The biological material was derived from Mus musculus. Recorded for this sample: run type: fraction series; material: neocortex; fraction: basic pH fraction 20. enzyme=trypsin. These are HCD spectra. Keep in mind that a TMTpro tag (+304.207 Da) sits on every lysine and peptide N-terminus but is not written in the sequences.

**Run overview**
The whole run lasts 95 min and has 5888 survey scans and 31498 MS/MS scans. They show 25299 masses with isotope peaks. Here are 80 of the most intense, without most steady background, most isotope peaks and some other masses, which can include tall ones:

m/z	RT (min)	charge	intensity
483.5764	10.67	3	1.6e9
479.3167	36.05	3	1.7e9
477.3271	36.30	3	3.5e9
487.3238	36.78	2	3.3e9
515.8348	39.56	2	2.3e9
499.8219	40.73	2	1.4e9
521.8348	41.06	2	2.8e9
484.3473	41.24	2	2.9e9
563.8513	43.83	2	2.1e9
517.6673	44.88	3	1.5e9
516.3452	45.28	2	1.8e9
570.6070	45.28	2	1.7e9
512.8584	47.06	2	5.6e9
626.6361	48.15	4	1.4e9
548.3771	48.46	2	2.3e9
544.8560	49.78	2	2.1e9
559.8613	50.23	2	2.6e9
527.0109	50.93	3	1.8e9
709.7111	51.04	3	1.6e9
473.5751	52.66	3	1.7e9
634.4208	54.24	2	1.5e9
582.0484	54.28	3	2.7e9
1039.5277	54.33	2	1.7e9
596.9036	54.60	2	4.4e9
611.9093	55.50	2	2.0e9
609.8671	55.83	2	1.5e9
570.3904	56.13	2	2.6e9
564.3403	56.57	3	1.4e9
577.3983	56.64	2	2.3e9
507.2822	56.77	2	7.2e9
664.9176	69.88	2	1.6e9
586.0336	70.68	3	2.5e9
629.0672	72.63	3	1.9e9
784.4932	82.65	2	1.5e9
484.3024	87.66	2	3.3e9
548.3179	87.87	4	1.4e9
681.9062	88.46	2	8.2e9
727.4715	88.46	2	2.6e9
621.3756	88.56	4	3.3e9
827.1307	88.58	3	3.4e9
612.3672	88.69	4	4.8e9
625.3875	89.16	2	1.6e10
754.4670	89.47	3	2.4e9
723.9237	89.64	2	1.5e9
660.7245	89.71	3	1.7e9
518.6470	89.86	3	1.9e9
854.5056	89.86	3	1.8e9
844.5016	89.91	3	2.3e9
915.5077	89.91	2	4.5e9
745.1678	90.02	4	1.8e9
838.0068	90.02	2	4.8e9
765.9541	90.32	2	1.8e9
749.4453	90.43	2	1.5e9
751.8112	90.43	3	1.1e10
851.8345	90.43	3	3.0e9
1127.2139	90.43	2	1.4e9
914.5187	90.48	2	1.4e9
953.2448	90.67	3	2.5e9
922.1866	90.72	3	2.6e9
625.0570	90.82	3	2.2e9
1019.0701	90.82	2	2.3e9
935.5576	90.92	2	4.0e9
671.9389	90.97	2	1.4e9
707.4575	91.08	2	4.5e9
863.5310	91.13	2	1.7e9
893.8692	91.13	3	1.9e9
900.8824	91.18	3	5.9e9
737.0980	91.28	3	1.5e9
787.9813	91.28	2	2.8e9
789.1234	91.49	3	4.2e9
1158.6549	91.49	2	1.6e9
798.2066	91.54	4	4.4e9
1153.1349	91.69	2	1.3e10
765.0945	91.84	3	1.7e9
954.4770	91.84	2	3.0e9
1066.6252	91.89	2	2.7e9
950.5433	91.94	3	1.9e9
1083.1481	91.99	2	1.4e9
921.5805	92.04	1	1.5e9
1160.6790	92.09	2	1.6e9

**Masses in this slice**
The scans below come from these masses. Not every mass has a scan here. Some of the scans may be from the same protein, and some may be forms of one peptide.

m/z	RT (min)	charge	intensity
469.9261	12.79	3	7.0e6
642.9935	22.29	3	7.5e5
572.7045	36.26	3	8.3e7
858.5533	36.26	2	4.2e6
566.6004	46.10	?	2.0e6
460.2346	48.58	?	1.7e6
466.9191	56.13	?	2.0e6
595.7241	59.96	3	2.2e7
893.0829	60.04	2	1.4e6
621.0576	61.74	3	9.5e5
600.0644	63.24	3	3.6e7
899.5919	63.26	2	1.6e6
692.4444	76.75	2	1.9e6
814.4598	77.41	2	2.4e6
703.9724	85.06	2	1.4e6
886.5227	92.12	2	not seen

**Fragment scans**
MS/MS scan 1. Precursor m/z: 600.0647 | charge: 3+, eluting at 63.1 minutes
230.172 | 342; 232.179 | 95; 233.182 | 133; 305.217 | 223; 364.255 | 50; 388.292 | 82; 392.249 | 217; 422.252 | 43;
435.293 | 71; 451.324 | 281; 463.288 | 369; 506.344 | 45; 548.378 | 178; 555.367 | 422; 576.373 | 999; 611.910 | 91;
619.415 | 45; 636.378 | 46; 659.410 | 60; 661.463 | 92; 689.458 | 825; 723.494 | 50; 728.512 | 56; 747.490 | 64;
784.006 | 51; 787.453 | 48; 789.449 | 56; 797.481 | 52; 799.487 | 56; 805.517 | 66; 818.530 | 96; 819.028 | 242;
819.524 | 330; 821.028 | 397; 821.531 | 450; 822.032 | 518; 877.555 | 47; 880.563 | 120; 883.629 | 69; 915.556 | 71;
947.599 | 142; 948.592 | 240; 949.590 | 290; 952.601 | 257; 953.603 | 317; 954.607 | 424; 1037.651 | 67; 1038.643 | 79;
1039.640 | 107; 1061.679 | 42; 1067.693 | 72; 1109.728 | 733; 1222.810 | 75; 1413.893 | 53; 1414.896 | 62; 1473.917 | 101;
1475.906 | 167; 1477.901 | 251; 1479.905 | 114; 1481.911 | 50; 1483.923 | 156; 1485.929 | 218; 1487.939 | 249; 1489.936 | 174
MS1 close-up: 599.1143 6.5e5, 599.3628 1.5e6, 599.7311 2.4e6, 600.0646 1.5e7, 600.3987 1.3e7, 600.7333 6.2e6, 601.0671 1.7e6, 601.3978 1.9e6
Peak annotations:
| m/z | ion |
|---|---|
| 576.373 | b3 |
| 689.458 | b4 |
| 1109.728 | y4 |
| 555.367 | y4^2 |
| 463.288 | b2 |
| 451.324 | y1 |
| 305.217 | whole tag |
| 392.249 | b1 |
| 548.378 | a3 |
| 661.463 | a4 |
| 611.910 | y5^2 |
| 1222.810 | y5 |
| 435.293 | a2 |
| 915.556 | b6 |
| 883.629 | y2 |
| 659.410 | int(PEK) |
| 364.255 | a1 |
Likeliest peptide: SAIIPEKK
How sure: 99%

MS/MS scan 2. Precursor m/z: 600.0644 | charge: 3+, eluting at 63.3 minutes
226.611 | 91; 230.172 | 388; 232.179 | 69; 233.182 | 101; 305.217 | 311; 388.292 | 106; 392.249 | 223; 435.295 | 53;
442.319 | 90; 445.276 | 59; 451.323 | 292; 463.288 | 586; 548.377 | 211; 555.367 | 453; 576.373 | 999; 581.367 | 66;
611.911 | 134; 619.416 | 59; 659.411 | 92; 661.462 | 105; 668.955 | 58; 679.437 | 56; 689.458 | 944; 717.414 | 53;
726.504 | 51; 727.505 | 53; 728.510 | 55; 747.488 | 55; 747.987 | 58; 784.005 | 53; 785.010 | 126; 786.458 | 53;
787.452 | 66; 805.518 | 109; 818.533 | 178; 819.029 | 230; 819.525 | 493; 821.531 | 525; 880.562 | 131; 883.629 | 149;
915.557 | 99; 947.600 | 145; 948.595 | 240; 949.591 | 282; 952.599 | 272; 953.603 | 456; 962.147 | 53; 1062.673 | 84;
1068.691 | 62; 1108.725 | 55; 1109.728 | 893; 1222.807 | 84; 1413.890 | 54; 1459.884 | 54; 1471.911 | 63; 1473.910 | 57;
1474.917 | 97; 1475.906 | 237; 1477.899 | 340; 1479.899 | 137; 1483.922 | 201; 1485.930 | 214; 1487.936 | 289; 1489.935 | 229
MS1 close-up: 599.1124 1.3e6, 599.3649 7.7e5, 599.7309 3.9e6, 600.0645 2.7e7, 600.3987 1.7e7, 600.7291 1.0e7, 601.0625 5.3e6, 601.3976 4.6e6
The same precursor as scan 1 and at about the same time. The peaks in common include that scan's b4, b6, y1, y2, y4, y4^2, y5 and y5^2.
Peak annotations:
| m/z | ion |
|---|---|
| 576.373 | b3 |
| 689.458 | b4 |
| 1109.728 | y4 |
| 463.288 | b2 |
| 555.367 | y4^2 |
| 305.217 | whole tag |
| 451.323 | y1 |
| 392.249 | b1 |
| 548.377 | a3 |
| 883.629 | y2 |
| 611.911 | y5^2 |
| 661.462 | a4 |
| 915.557 | b6 |
| 659.411 | int(PEK) |
| 442.319 | y2^2 |
| 1222.807 | y5 |
| 445.276 | b2-H2O |
| 435.295 | a2 |
Likeliest peptide: SAIIPEKK
How sure: 99%

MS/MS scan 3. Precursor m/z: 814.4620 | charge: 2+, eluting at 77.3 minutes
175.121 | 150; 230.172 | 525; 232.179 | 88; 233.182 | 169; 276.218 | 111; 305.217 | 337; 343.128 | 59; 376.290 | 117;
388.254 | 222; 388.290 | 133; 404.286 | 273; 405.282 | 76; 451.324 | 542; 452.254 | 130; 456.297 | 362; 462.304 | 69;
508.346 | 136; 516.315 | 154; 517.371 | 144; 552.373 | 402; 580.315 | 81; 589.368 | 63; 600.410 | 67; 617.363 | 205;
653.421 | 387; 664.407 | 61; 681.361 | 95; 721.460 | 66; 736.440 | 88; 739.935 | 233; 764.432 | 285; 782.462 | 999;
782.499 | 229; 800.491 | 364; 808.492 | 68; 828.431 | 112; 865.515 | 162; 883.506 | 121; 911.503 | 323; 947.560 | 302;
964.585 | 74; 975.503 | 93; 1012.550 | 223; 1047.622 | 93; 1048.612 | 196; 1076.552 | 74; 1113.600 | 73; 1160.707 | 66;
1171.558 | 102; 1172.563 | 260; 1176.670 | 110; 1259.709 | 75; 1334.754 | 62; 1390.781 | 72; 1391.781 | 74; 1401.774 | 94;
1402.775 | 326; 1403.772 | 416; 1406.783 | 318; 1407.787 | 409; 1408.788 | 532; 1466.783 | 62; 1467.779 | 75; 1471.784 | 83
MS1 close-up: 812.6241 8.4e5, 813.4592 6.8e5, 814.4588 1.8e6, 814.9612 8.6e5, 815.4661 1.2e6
Peak annotations:
| m/z | ion |
|---|---|
| 782.462 | precursor-CH4SO^2 |
| 451.324 | y1 |
| 552.373 | y2 |
| 653.421 | y3 |
| 800.491 | y4 |
| 305.217 | whole tag |
| 911.503 | b5-CH4SO |
| 947.560 | y5 |
| 764.432 | b4-CH4SO |
| 1012.550 | b6-CH4SO |
| 617.363 | b3-CH4SO |
| 1048.612 | y6 |
| 516.315 | b2-CH4SO |
| 452.254 | b1 |
| 828.431 | b4 |
| 1176.670 | y7 |
| 681.361 | b3 |
| 975.503 | b5 |
| 580.315 | b2 |
| 1076.552 | b6 |
| 1113.600 | b7-CH4SO |
Likeliest peptide: M[Oxidation]QTFFTTK
How sure: 99%

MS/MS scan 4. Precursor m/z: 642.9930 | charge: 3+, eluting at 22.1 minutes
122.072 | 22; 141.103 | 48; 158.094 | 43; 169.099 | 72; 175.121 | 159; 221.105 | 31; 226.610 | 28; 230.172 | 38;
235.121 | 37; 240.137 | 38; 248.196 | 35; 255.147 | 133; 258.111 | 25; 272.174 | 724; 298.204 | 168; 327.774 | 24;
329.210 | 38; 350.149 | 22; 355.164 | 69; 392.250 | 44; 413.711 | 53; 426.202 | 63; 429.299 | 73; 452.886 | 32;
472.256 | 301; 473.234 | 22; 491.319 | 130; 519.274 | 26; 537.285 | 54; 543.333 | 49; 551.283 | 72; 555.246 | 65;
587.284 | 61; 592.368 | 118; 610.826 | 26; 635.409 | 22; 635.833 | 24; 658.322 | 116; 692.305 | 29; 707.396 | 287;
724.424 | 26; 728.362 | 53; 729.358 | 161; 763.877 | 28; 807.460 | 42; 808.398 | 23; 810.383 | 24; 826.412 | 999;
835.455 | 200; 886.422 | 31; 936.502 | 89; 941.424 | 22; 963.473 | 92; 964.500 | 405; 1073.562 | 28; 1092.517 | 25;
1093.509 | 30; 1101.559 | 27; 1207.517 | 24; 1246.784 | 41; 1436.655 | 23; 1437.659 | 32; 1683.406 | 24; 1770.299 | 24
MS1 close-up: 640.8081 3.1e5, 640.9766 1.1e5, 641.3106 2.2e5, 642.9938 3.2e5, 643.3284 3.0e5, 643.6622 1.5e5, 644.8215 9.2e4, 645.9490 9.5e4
Peak annotations:
| m/z | ion |
|---|---|
| 826.412 | y8 |
| 272.174 | y2 |
| 964.500 | b6 |
| 472.256 | y4 |
| 707.396 | b4 |
| 835.455 | b5 |
| 729.358 | y7 |
| 175.121 | y1 |
| 255.147 | y2-NH3 |
| 491.319 | b2 |
| 592.368 | b3 |
| 658.322 | y6 |
| 963.473 | y9 |
| 936.502 | a6 |
| 551.283 | b7^2 |
| 169.099 | int(PA) |
| 355.164 | int(PAAD) |
| 555.246 | int(PAADAE) |
| 426.202 | int(PAADA) |
| 587.284 | y5 |
| 413.711 | y8^2 |
| 728.362 | b11^2 |
| 141.103 | int(PA-CO) |
| 392.250 | b1 |
| 158.094 | y1-NH3 |
| 807.460 | a5 |
| 240.137 | int(PAA) |
| 235.121 | int(HP) |
| 1437.659 | y13 iso1 |
| 763.877 | b12^2 |
| 1073.562 | a7 |
| 1101.559 | b7 |
| 258.111 | int(QE) |
| 1092.517 | y10 |
| 1436.655 | y13 |
| 808.398 | y8-H2O |
| 473.234 | y9-H2O^2 |
Likeliest peptide: SVTDQEHPAADAEPR
How sure: 99%

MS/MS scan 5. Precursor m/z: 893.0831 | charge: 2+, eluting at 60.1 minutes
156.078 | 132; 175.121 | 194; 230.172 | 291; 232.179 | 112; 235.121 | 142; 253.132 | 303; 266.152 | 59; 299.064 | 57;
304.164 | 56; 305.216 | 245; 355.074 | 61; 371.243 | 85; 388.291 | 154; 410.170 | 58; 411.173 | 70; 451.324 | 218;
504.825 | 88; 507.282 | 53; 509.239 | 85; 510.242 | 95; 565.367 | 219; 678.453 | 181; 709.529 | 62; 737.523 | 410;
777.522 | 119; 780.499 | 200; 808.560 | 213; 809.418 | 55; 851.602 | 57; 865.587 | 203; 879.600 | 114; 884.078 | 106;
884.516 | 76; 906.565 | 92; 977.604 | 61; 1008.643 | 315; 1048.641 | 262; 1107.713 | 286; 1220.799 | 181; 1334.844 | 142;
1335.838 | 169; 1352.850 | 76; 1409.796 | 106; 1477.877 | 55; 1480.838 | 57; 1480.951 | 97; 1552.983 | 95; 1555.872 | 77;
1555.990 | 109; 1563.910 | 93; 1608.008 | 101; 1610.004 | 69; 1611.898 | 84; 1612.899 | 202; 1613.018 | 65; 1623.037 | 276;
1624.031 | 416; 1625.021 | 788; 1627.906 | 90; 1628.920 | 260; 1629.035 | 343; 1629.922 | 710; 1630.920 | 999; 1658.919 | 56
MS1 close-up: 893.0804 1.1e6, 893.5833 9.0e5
Peak annotations:
| m/z | ion |
|---|---|
| 737.523 | b1 |
| 1008.643 | b4 |
| 1107.713 | b5 |
| 1048.641 | y7 |
| 305.216 | whole tag |
| 565.367 | y2 |
| 451.324 | y1 |
| 808.560 | b2 |
| 1220.799 | b6 |
| 678.453 | y3 |
| 1335.838 | b7 iso1 |
| 1334.844 | b7 |
| 777.522 | y4 |
| 879.600 | b3 |
| 884.078 | precursor-H2O^2 |
| 906.565 | y5 |
| 504.825 | b4^2 |
| 709.529 | a1 |
| 977.604 | y6 |
| 851.602 | a3 |
Likeliest peptide: KAAEVLNK
How sure: 99%

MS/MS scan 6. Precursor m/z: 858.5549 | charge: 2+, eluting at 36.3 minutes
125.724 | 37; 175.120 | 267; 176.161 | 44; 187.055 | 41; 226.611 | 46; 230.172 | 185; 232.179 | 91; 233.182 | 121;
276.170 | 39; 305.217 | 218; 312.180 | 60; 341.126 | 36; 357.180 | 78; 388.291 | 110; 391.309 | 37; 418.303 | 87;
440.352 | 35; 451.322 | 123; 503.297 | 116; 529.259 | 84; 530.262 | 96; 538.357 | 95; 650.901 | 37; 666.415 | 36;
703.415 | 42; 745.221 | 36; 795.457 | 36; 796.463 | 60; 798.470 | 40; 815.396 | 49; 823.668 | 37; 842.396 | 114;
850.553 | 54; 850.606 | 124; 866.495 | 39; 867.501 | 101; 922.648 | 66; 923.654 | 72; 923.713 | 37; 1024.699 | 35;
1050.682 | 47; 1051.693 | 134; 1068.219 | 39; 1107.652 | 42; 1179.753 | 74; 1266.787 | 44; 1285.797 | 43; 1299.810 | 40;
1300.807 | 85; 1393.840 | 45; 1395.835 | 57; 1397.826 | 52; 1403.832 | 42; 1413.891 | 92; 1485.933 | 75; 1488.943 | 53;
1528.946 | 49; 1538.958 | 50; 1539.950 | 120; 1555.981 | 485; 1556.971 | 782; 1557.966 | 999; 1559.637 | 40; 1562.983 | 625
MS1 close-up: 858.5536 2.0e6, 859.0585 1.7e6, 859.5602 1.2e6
Peak annotations:
| m/z | ion |
|---|---|
| 305.217 | whole tag |
| 850.606 | b2 |
| 451.322 | y1 |
| 538.357 | y2 |
| 418.303 | b1 |
| 1050.682 | b4 |
| 866.495 | y5 |
| 666.415 | y3 |
| 795.457 | y4 |
Likeliest peptide: LKAEQSK
How sure: 90%

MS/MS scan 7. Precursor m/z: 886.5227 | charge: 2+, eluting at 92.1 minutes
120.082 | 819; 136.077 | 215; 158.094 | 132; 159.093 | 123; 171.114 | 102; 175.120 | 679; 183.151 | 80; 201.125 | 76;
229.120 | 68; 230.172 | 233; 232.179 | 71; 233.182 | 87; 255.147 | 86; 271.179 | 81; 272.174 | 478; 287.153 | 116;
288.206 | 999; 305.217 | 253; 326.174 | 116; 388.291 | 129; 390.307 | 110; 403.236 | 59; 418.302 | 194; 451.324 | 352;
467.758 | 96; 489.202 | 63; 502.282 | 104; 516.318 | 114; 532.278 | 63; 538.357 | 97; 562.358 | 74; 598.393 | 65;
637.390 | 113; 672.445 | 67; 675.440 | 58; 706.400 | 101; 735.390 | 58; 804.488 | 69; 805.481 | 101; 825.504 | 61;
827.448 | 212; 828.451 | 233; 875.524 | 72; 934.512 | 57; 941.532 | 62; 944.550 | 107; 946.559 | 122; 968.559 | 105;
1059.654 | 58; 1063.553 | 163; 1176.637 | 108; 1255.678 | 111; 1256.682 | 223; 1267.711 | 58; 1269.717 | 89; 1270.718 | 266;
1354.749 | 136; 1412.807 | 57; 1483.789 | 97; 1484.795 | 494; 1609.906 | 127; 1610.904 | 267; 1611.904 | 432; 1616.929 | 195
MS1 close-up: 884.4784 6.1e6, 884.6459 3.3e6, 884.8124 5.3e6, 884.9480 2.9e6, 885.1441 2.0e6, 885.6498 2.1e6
Peak annotations:
| m/z | ion |
|---|---|
| 175.120 | y1 |
| 272.174 | y2 |
| 305.217 | whole tag |
| 418.302 | b1 |
| 1354.749 | y13 |
| 158.094 | y1-NH3 |
| 946.559 | b7 |
| 390.307 | a1 |
| 968.559 | y9 |
| 255.147 | y2-NH3 |
| 562.358 | b3 |
| 875.524 | b6 |
| 804.488 | b5 |
| 675.440 | b4 |
| 1059.654 | b8 |
| 1267.711 | y12 |
Likeliest peptide: LSGLEAALQALEPR
How sure: 99%

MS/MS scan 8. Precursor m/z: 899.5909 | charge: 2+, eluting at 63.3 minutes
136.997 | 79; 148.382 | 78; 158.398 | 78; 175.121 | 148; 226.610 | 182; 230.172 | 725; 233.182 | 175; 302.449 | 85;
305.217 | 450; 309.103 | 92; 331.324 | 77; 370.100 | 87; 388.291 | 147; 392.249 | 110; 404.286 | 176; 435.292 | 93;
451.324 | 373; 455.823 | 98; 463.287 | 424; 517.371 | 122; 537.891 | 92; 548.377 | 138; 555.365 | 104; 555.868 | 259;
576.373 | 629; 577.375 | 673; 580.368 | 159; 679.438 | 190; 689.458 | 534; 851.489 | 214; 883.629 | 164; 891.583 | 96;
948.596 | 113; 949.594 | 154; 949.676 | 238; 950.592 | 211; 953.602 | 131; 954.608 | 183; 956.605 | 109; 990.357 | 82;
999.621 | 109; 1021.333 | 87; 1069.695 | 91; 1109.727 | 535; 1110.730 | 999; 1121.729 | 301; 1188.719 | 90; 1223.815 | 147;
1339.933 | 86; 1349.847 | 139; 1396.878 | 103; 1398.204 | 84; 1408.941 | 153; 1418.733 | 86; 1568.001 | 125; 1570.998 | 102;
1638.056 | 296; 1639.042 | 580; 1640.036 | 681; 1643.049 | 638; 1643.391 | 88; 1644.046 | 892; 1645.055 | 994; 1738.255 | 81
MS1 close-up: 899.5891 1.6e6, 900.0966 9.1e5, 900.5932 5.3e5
The same neutral mass as scan 2, at another charge and at about the same time. The peaks in common include scan 2's b1, b2, b3, b4, y1, y2, y4 and y4^2.
Peak annotations:
| m/z | ion |
|---|---|
| 576.373 | b3 |
| 1109.727 | y4 |
| 689.458 | b4 |
| 305.217 | whole tag |
| 463.287 | b2 |
| 451.324 | y1 |
| 883.629 | y2 |
| 548.377 | a3 |
| 392.249 | b1 |
| 555.365 | y4^2 |
| 435.292 | a2 |
Likeliest peptide: SAIIPEKK
How sure: 98%

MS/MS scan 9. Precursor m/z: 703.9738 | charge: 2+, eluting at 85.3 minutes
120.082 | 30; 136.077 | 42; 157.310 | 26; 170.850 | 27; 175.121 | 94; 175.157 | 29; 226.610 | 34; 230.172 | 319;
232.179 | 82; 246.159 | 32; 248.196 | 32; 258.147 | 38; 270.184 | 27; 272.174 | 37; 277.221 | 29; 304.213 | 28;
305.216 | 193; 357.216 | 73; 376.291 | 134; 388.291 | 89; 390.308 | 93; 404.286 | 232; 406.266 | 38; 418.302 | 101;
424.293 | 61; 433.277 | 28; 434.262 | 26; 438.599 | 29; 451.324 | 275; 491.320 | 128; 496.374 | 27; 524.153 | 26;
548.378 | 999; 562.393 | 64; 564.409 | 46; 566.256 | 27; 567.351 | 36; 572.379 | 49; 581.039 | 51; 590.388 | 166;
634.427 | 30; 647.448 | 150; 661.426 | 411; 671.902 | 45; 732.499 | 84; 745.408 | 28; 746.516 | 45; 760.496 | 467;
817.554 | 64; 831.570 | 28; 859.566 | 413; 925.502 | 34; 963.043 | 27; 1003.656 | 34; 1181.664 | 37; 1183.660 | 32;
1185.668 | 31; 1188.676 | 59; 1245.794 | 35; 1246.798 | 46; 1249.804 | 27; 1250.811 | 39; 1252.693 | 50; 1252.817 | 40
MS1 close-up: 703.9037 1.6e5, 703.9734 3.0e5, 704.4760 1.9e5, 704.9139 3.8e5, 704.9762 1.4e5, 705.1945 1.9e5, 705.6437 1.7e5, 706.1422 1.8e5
Peak annotations:
| m/z | ion |
|---|---|
| 548.378 | y2 |
| 760.496 | b5 |
| 859.566 | b6 |
| 661.426 | b4 |
| 451.324 | y1 |
| 404.286 | b1 |
| 305.216 | whole tag |
| 590.388 | b3 |
| 647.448 | y3 |
| 376.291 | a1 |
| 491.320 | b2 |
| 732.499 | a5 |
| 357.216 | int(SVAV) |
| 562.393 | a3 |
| 817.554 | y5 |
| 572.379 | b3-H2O |
| 746.516 | y4 |
| 258.147 | int(SVA) |
| 1003.656 | y7 |
| 831.570 | a6 |
| 270.184 | int(VAV) |
Likeliest peptide: VSVAVVPK
How sure: 99%

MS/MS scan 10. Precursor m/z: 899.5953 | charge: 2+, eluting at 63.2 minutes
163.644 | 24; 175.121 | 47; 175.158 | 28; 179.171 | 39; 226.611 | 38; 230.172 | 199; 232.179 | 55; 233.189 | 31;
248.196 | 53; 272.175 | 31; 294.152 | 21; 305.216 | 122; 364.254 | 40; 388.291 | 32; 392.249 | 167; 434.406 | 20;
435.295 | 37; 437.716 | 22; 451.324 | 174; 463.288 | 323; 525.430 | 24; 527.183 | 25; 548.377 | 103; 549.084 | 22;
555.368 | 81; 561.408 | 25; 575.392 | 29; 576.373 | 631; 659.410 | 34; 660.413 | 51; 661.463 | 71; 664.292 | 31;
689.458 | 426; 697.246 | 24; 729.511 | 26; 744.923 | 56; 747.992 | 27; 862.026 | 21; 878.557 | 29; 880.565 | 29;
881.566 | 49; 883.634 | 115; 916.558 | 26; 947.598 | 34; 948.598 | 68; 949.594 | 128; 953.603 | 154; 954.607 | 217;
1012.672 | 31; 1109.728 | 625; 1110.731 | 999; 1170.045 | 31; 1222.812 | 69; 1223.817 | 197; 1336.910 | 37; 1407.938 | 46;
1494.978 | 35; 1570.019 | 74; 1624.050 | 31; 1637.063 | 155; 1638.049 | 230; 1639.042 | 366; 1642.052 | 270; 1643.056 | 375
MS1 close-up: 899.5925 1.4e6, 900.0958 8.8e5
Same neutral mass as scan 1, in a different charge state and at about the same time. The peaks in common include that scan's b2, b3, b4, y1, y2, y4, y4^2 and y5.
Peak annotations:
| m/z | ion |
|---|---|
| 576.373 | b3 |
| 1109.728 | y4 |
| 689.458 | b4 |
| 463.288 | b2 |
| 451.324 | y1 |
| 392.249 | b1 |
| 305.216 | whole tag |
| 883.634 | y2 |
| 548.377 | a3 |
| 555.368 | y4^2 |
| 661.463 | a4 |
| 1222.812 | y5 |
| 364.254 | a1 |
| 435.295 | a2 |
| 659.410 | int(PEK) |
| 1012.672 | y3 |
Likeliest peptide: SAIIPEKK
How sure: 99%

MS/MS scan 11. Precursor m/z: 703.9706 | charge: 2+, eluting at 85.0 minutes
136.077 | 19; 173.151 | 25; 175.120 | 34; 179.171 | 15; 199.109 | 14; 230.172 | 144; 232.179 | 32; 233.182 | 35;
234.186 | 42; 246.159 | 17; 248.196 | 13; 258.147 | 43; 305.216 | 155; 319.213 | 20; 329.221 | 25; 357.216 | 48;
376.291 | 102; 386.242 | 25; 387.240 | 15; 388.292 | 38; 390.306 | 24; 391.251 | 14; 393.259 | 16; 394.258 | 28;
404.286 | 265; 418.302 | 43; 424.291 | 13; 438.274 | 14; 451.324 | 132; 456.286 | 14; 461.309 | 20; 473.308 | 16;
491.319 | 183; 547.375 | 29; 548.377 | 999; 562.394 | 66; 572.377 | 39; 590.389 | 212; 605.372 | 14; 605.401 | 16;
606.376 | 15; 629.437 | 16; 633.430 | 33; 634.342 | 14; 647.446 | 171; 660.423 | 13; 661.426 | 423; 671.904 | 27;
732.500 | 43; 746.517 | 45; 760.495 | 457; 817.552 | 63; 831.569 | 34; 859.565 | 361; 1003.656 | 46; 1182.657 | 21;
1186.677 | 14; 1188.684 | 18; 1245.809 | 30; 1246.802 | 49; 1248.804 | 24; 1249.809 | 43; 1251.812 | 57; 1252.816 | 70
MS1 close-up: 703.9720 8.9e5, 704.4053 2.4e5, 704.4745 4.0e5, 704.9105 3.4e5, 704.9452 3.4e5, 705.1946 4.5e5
Same precursor as scan 9 and at about the same time. The peaks in common include scan 9's b5, b6, y1, y2, y3, y4, y5 and y7.
Peak annotations:
| m/z | ion |
|---|---|
| 548.377 | y2 |
| 760.495 | b5 |
| 661.426 | b4 |
| 859.565 | b6 |
| 404.286 | b1 |
| 590.389 | b3 |
| 491.319 | b2 |
| 647.446 | y3 |
| 305.216 | whole tag |
| 451.324 | y1 |
| 376.291 | a1 |
| 562.394 | a3 |
| 817.552 | y5 |
| 357.216 | int(SVAV) |
| 1003.656 | y7 |
| 746.517 | y4 |
| 732.500 | a5 |
| 258.147 | int(SVA) |
| 572.377 | b3-H2O |
| 831.569 | a6 |
| 633.430 | a4 |
| 629.437 | y3-H2O |
| 473.308 | b2-H2O |
Likeliest peptide: VSVAVVPK
How sure: 99%

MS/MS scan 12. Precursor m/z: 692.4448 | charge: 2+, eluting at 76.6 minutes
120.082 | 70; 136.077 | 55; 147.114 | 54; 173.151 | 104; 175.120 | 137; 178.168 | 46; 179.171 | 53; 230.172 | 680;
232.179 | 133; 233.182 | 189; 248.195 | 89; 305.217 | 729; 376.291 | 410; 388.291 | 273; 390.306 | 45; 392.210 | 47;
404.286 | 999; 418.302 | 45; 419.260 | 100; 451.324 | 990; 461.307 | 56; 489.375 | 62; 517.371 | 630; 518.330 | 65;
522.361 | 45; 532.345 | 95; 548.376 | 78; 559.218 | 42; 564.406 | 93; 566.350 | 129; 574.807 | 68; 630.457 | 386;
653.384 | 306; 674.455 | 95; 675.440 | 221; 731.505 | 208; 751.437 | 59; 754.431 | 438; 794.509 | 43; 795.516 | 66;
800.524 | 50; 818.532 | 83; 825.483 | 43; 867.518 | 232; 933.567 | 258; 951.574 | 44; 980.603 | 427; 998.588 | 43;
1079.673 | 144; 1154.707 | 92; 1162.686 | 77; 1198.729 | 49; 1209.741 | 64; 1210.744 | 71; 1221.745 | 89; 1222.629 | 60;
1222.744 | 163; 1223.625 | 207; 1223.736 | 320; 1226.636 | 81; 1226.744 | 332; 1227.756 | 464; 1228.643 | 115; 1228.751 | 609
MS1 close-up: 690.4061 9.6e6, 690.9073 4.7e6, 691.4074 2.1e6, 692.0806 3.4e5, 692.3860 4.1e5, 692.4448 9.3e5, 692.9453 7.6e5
Peak annotations:
| m/z | ion |
|---|---|
| 404.286 | b1 |
| 451.324 | y1 |
| 305.217 | whole tag |
| 517.371 | b2 |
| 754.431 | y4 |
| 980.603 | y6 |
| 376.291 | a1 |
| 630.457 | b3 |
| 653.384 | y3 |
| 933.567 | b6 |
| 867.518 | y5 |
| 731.505 | b4 |
| 566.350 | y2 |
| 818.532 | b5 |
| 489.375 | a2 |
| 800.524 | b5-H2O |
Likeliest peptide: VLLTSDK
How sure: 99%

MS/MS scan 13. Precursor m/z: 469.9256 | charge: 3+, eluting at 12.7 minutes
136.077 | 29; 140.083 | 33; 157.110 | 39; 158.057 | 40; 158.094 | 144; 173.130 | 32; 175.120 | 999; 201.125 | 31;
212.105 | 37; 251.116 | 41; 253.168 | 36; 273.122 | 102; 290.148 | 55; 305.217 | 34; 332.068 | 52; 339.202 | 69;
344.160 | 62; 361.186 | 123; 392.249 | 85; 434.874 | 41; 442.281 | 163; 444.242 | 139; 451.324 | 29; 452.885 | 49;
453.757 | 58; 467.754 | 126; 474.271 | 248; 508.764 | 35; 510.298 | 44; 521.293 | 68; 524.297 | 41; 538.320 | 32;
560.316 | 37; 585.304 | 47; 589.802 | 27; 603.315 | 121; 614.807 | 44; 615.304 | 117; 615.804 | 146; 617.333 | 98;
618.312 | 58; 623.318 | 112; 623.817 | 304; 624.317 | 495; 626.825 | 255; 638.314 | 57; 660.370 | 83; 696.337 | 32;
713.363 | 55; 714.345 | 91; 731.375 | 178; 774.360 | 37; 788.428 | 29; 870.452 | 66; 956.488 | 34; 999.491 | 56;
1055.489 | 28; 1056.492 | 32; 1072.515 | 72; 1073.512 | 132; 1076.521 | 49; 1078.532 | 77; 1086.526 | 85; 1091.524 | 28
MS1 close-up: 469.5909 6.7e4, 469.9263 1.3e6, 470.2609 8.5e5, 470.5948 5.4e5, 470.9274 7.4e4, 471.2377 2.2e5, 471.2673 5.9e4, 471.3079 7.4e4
Peak annotations:
| m/z | ion |
|---|---|
| 175.120 | y1 |
| 474.271 | y4 |
| 731.375 | y6 |
| 158.094 | y1-NH3 |
| 444.242 | y7^2 |
| 467.754 | b5^2 |
| 361.186 | y3 |
| 603.315 | y5 |
| 273.122 | y2-NH3 |
| 617.333 | b8^2 |
| 714.345 | y6-NH3 |
| 392.249 | b1 |
| 660.370 | b3-NH3 |
| 339.202 | b3^2 |
| 521.293 | b2 |
| 870.452 | y7-NH3 |
| 344.160 | y3-NH3 |
| 999.491 | y8-NH3 |
| 713.363 | y6-H2O |
| 290.148 | y2 |
| 585.304 | y5-H2O |
| 524.297 | b6^2 |
| 157.110 | y1-H2O |
| 508.764 | y8^2 |
| 305.217 | whole tag |
| 788.428 | b4-NH3 |
Likeliest peptide: SERQELADR
How sure: 99%

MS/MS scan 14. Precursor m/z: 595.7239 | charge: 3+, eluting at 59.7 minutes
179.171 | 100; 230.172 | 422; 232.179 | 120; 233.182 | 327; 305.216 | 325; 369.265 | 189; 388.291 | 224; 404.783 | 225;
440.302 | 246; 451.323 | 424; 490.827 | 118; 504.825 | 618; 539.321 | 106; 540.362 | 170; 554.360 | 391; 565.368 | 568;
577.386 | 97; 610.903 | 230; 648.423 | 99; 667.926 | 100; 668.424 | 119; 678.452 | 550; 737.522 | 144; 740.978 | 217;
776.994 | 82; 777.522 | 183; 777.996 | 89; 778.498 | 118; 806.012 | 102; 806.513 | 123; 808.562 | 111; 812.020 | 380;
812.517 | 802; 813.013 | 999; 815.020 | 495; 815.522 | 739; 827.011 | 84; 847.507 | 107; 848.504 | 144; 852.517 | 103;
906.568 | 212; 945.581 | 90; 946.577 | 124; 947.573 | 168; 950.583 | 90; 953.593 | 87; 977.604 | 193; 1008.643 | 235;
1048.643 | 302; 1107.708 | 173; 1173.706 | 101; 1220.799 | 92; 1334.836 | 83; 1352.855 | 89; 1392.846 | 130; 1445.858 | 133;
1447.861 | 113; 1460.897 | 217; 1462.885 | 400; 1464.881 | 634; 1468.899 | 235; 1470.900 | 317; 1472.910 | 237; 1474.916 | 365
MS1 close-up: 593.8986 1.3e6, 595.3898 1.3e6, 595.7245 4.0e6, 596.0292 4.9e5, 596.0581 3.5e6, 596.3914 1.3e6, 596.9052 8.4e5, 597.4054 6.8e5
The same neutral mass as scan 5, at another charge and at about the same time. The peaks in common include scan 5's b7, y1, y2, y3, y4, y5, y6 and y7.
Peak annotations:
| m/z | ion |
|---|---|
| 504.825 | b4^2 |
| 565.368 | y2 |
| 678.452 | y3 |
| 451.323 | y1 |
| 554.360 | b5^2 |
| 305.216 | whole tag |
| 1048.643 | y7 |
| 440.302 | b3^2 |
| 1008.643 | b4 |
| 610.903 | b6^2 |
| 404.783 | b2^2 |
| 906.568 | y5 |
| 977.604 | y6 |
| 369.265 | b1^2 |
| 777.522 | y4 |
| 1107.708 | b5 |
| 737.522 | b1 |
| 668.424 | b7^2 iso1 |
| 808.562 | b2 |
| 667.926 | b7^2 |
| 1220.799 | b6 |
| 1334.836 | b7 |
Likeliest peptide: KAAEVLNK
How sure: 99%

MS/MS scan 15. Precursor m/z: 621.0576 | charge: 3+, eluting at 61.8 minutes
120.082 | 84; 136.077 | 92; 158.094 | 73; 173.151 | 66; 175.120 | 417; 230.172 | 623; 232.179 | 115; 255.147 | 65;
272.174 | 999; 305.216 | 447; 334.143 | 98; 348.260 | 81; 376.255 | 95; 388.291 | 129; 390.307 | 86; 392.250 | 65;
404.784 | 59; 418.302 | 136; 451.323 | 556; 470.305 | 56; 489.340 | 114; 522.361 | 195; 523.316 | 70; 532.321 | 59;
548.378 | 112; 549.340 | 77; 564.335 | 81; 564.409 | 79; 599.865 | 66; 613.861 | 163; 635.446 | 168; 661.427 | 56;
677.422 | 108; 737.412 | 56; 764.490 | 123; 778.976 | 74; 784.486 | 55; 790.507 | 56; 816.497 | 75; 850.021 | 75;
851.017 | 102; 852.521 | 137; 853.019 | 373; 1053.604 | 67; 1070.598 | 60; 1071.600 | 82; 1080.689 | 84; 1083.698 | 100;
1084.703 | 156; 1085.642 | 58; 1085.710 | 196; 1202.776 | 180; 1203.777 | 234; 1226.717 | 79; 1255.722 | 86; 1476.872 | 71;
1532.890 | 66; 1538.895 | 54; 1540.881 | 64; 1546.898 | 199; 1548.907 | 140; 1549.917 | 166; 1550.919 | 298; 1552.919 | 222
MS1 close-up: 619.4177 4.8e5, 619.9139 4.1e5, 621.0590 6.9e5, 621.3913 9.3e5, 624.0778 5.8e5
Peak annotations:
| m/z | ion |
|---|---|
| 451.323 | y1 |
| 305.216 | whole tag |
| 522.361 | y2 |
| 635.446 | y3 |
| 613.861 | b6^2 |
| 764.490 | y4 |
| 376.255 | b1 |
| 348.260 | a1 |
| 1226.717 | b6 |
| 549.340 | b5^2 |
| 1053.604 | y7 |
| 404.784 | b2^2 |
| 470.305 | b3^2 |
Likeliest peptide: AKMSAELAK
How sure: 99%

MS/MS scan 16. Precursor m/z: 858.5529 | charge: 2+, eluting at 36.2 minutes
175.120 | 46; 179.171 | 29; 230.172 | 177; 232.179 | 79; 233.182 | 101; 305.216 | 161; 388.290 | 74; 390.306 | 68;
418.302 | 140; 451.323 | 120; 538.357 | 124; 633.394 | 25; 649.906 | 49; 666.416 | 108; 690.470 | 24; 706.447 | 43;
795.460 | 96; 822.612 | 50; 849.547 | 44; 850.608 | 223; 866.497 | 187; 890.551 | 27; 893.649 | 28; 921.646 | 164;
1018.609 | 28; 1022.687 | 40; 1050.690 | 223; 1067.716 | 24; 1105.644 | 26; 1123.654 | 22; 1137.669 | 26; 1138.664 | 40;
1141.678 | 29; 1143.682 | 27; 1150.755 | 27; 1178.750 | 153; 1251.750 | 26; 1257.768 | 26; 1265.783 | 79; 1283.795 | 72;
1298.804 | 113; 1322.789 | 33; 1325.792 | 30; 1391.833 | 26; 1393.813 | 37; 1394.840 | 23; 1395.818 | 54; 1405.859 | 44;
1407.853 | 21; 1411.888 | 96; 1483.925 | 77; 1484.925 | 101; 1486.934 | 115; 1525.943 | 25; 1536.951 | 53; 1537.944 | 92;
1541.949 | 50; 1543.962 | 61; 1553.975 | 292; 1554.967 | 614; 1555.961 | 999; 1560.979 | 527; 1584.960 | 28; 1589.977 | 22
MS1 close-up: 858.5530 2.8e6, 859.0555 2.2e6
Same precursor as scan 6 and at about the same time. The peaks in common include that scan's b1, b2, b4, y1, y2, y3, y4 and y5.
Peak annotations:
| m/z | ion |
|---|---|
| 850.608 | b2 |
| 1050.690 | b4 |
| 866.497 | y5 |
| 921.646 | b3 |
| 305.216 | whole tag |
| 1178.750 | b5 |
| 418.302 | b1 |
| 538.357 | y2 |
| 451.323 | y1 |
| 1298.804 | y6 |
| 666.416 | y3 |
| 795.460 | y4 |
| 1265.783 | b6 |
| 390.306 | a1 |
| 822.612 | a2 |
| 649.906 | y6^2 |
| 849.547 | precursor-H2O^2 |
| 893.649 | a3 |
| 1150.755 | a5 |
| 633.394 | b6^2 |
Likeliest peptide: LKAEQSK
How sure: 99%

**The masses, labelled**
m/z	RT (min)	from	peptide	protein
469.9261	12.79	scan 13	SERQELADR	Sptbn4
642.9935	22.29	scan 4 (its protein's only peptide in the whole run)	SVTDQEHPAADAEPR	Dner (rests on one peptide)
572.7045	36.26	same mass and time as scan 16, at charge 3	LKAEQSK	Sptbn4
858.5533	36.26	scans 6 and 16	LKAEQSK	Sptbn4
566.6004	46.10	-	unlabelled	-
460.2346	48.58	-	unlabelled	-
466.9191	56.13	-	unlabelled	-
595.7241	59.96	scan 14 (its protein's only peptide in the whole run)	KAAEVLNK	Hnrnpm (rests on one peptide)
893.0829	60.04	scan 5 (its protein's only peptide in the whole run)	KAAEVLNK	Hnrnpm (rests on one peptide)
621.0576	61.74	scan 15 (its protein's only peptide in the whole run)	AKMSAELAK	Larp1 (rests on one peptide)
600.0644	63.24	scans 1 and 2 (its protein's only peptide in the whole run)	SAIIPEKK	Stambp (rests on one peptide)
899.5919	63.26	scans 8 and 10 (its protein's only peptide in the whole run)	SAIIPEKK	Stambp (rests on one peptide)
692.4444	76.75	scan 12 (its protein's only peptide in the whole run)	VLLTSDK	Cnot1 (rests on one peptide)
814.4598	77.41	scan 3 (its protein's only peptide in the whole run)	M[Oxidation]QTFFTTK	Slc24a4 (rests on one peptide)
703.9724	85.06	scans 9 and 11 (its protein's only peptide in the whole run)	VSVAVVPK	Irag1 (rests on one peptide)
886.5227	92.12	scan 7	LSGLEAALQALEPR	Sptbn4

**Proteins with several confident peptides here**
- Scans 6, 7, 13 and 16: 3 peptides of Spectrin beta chain (Sptbn4, Q8VIE5). These scans cover residues 1020-1033, 2112-2118 and 2227-2235 of its 2561 residues.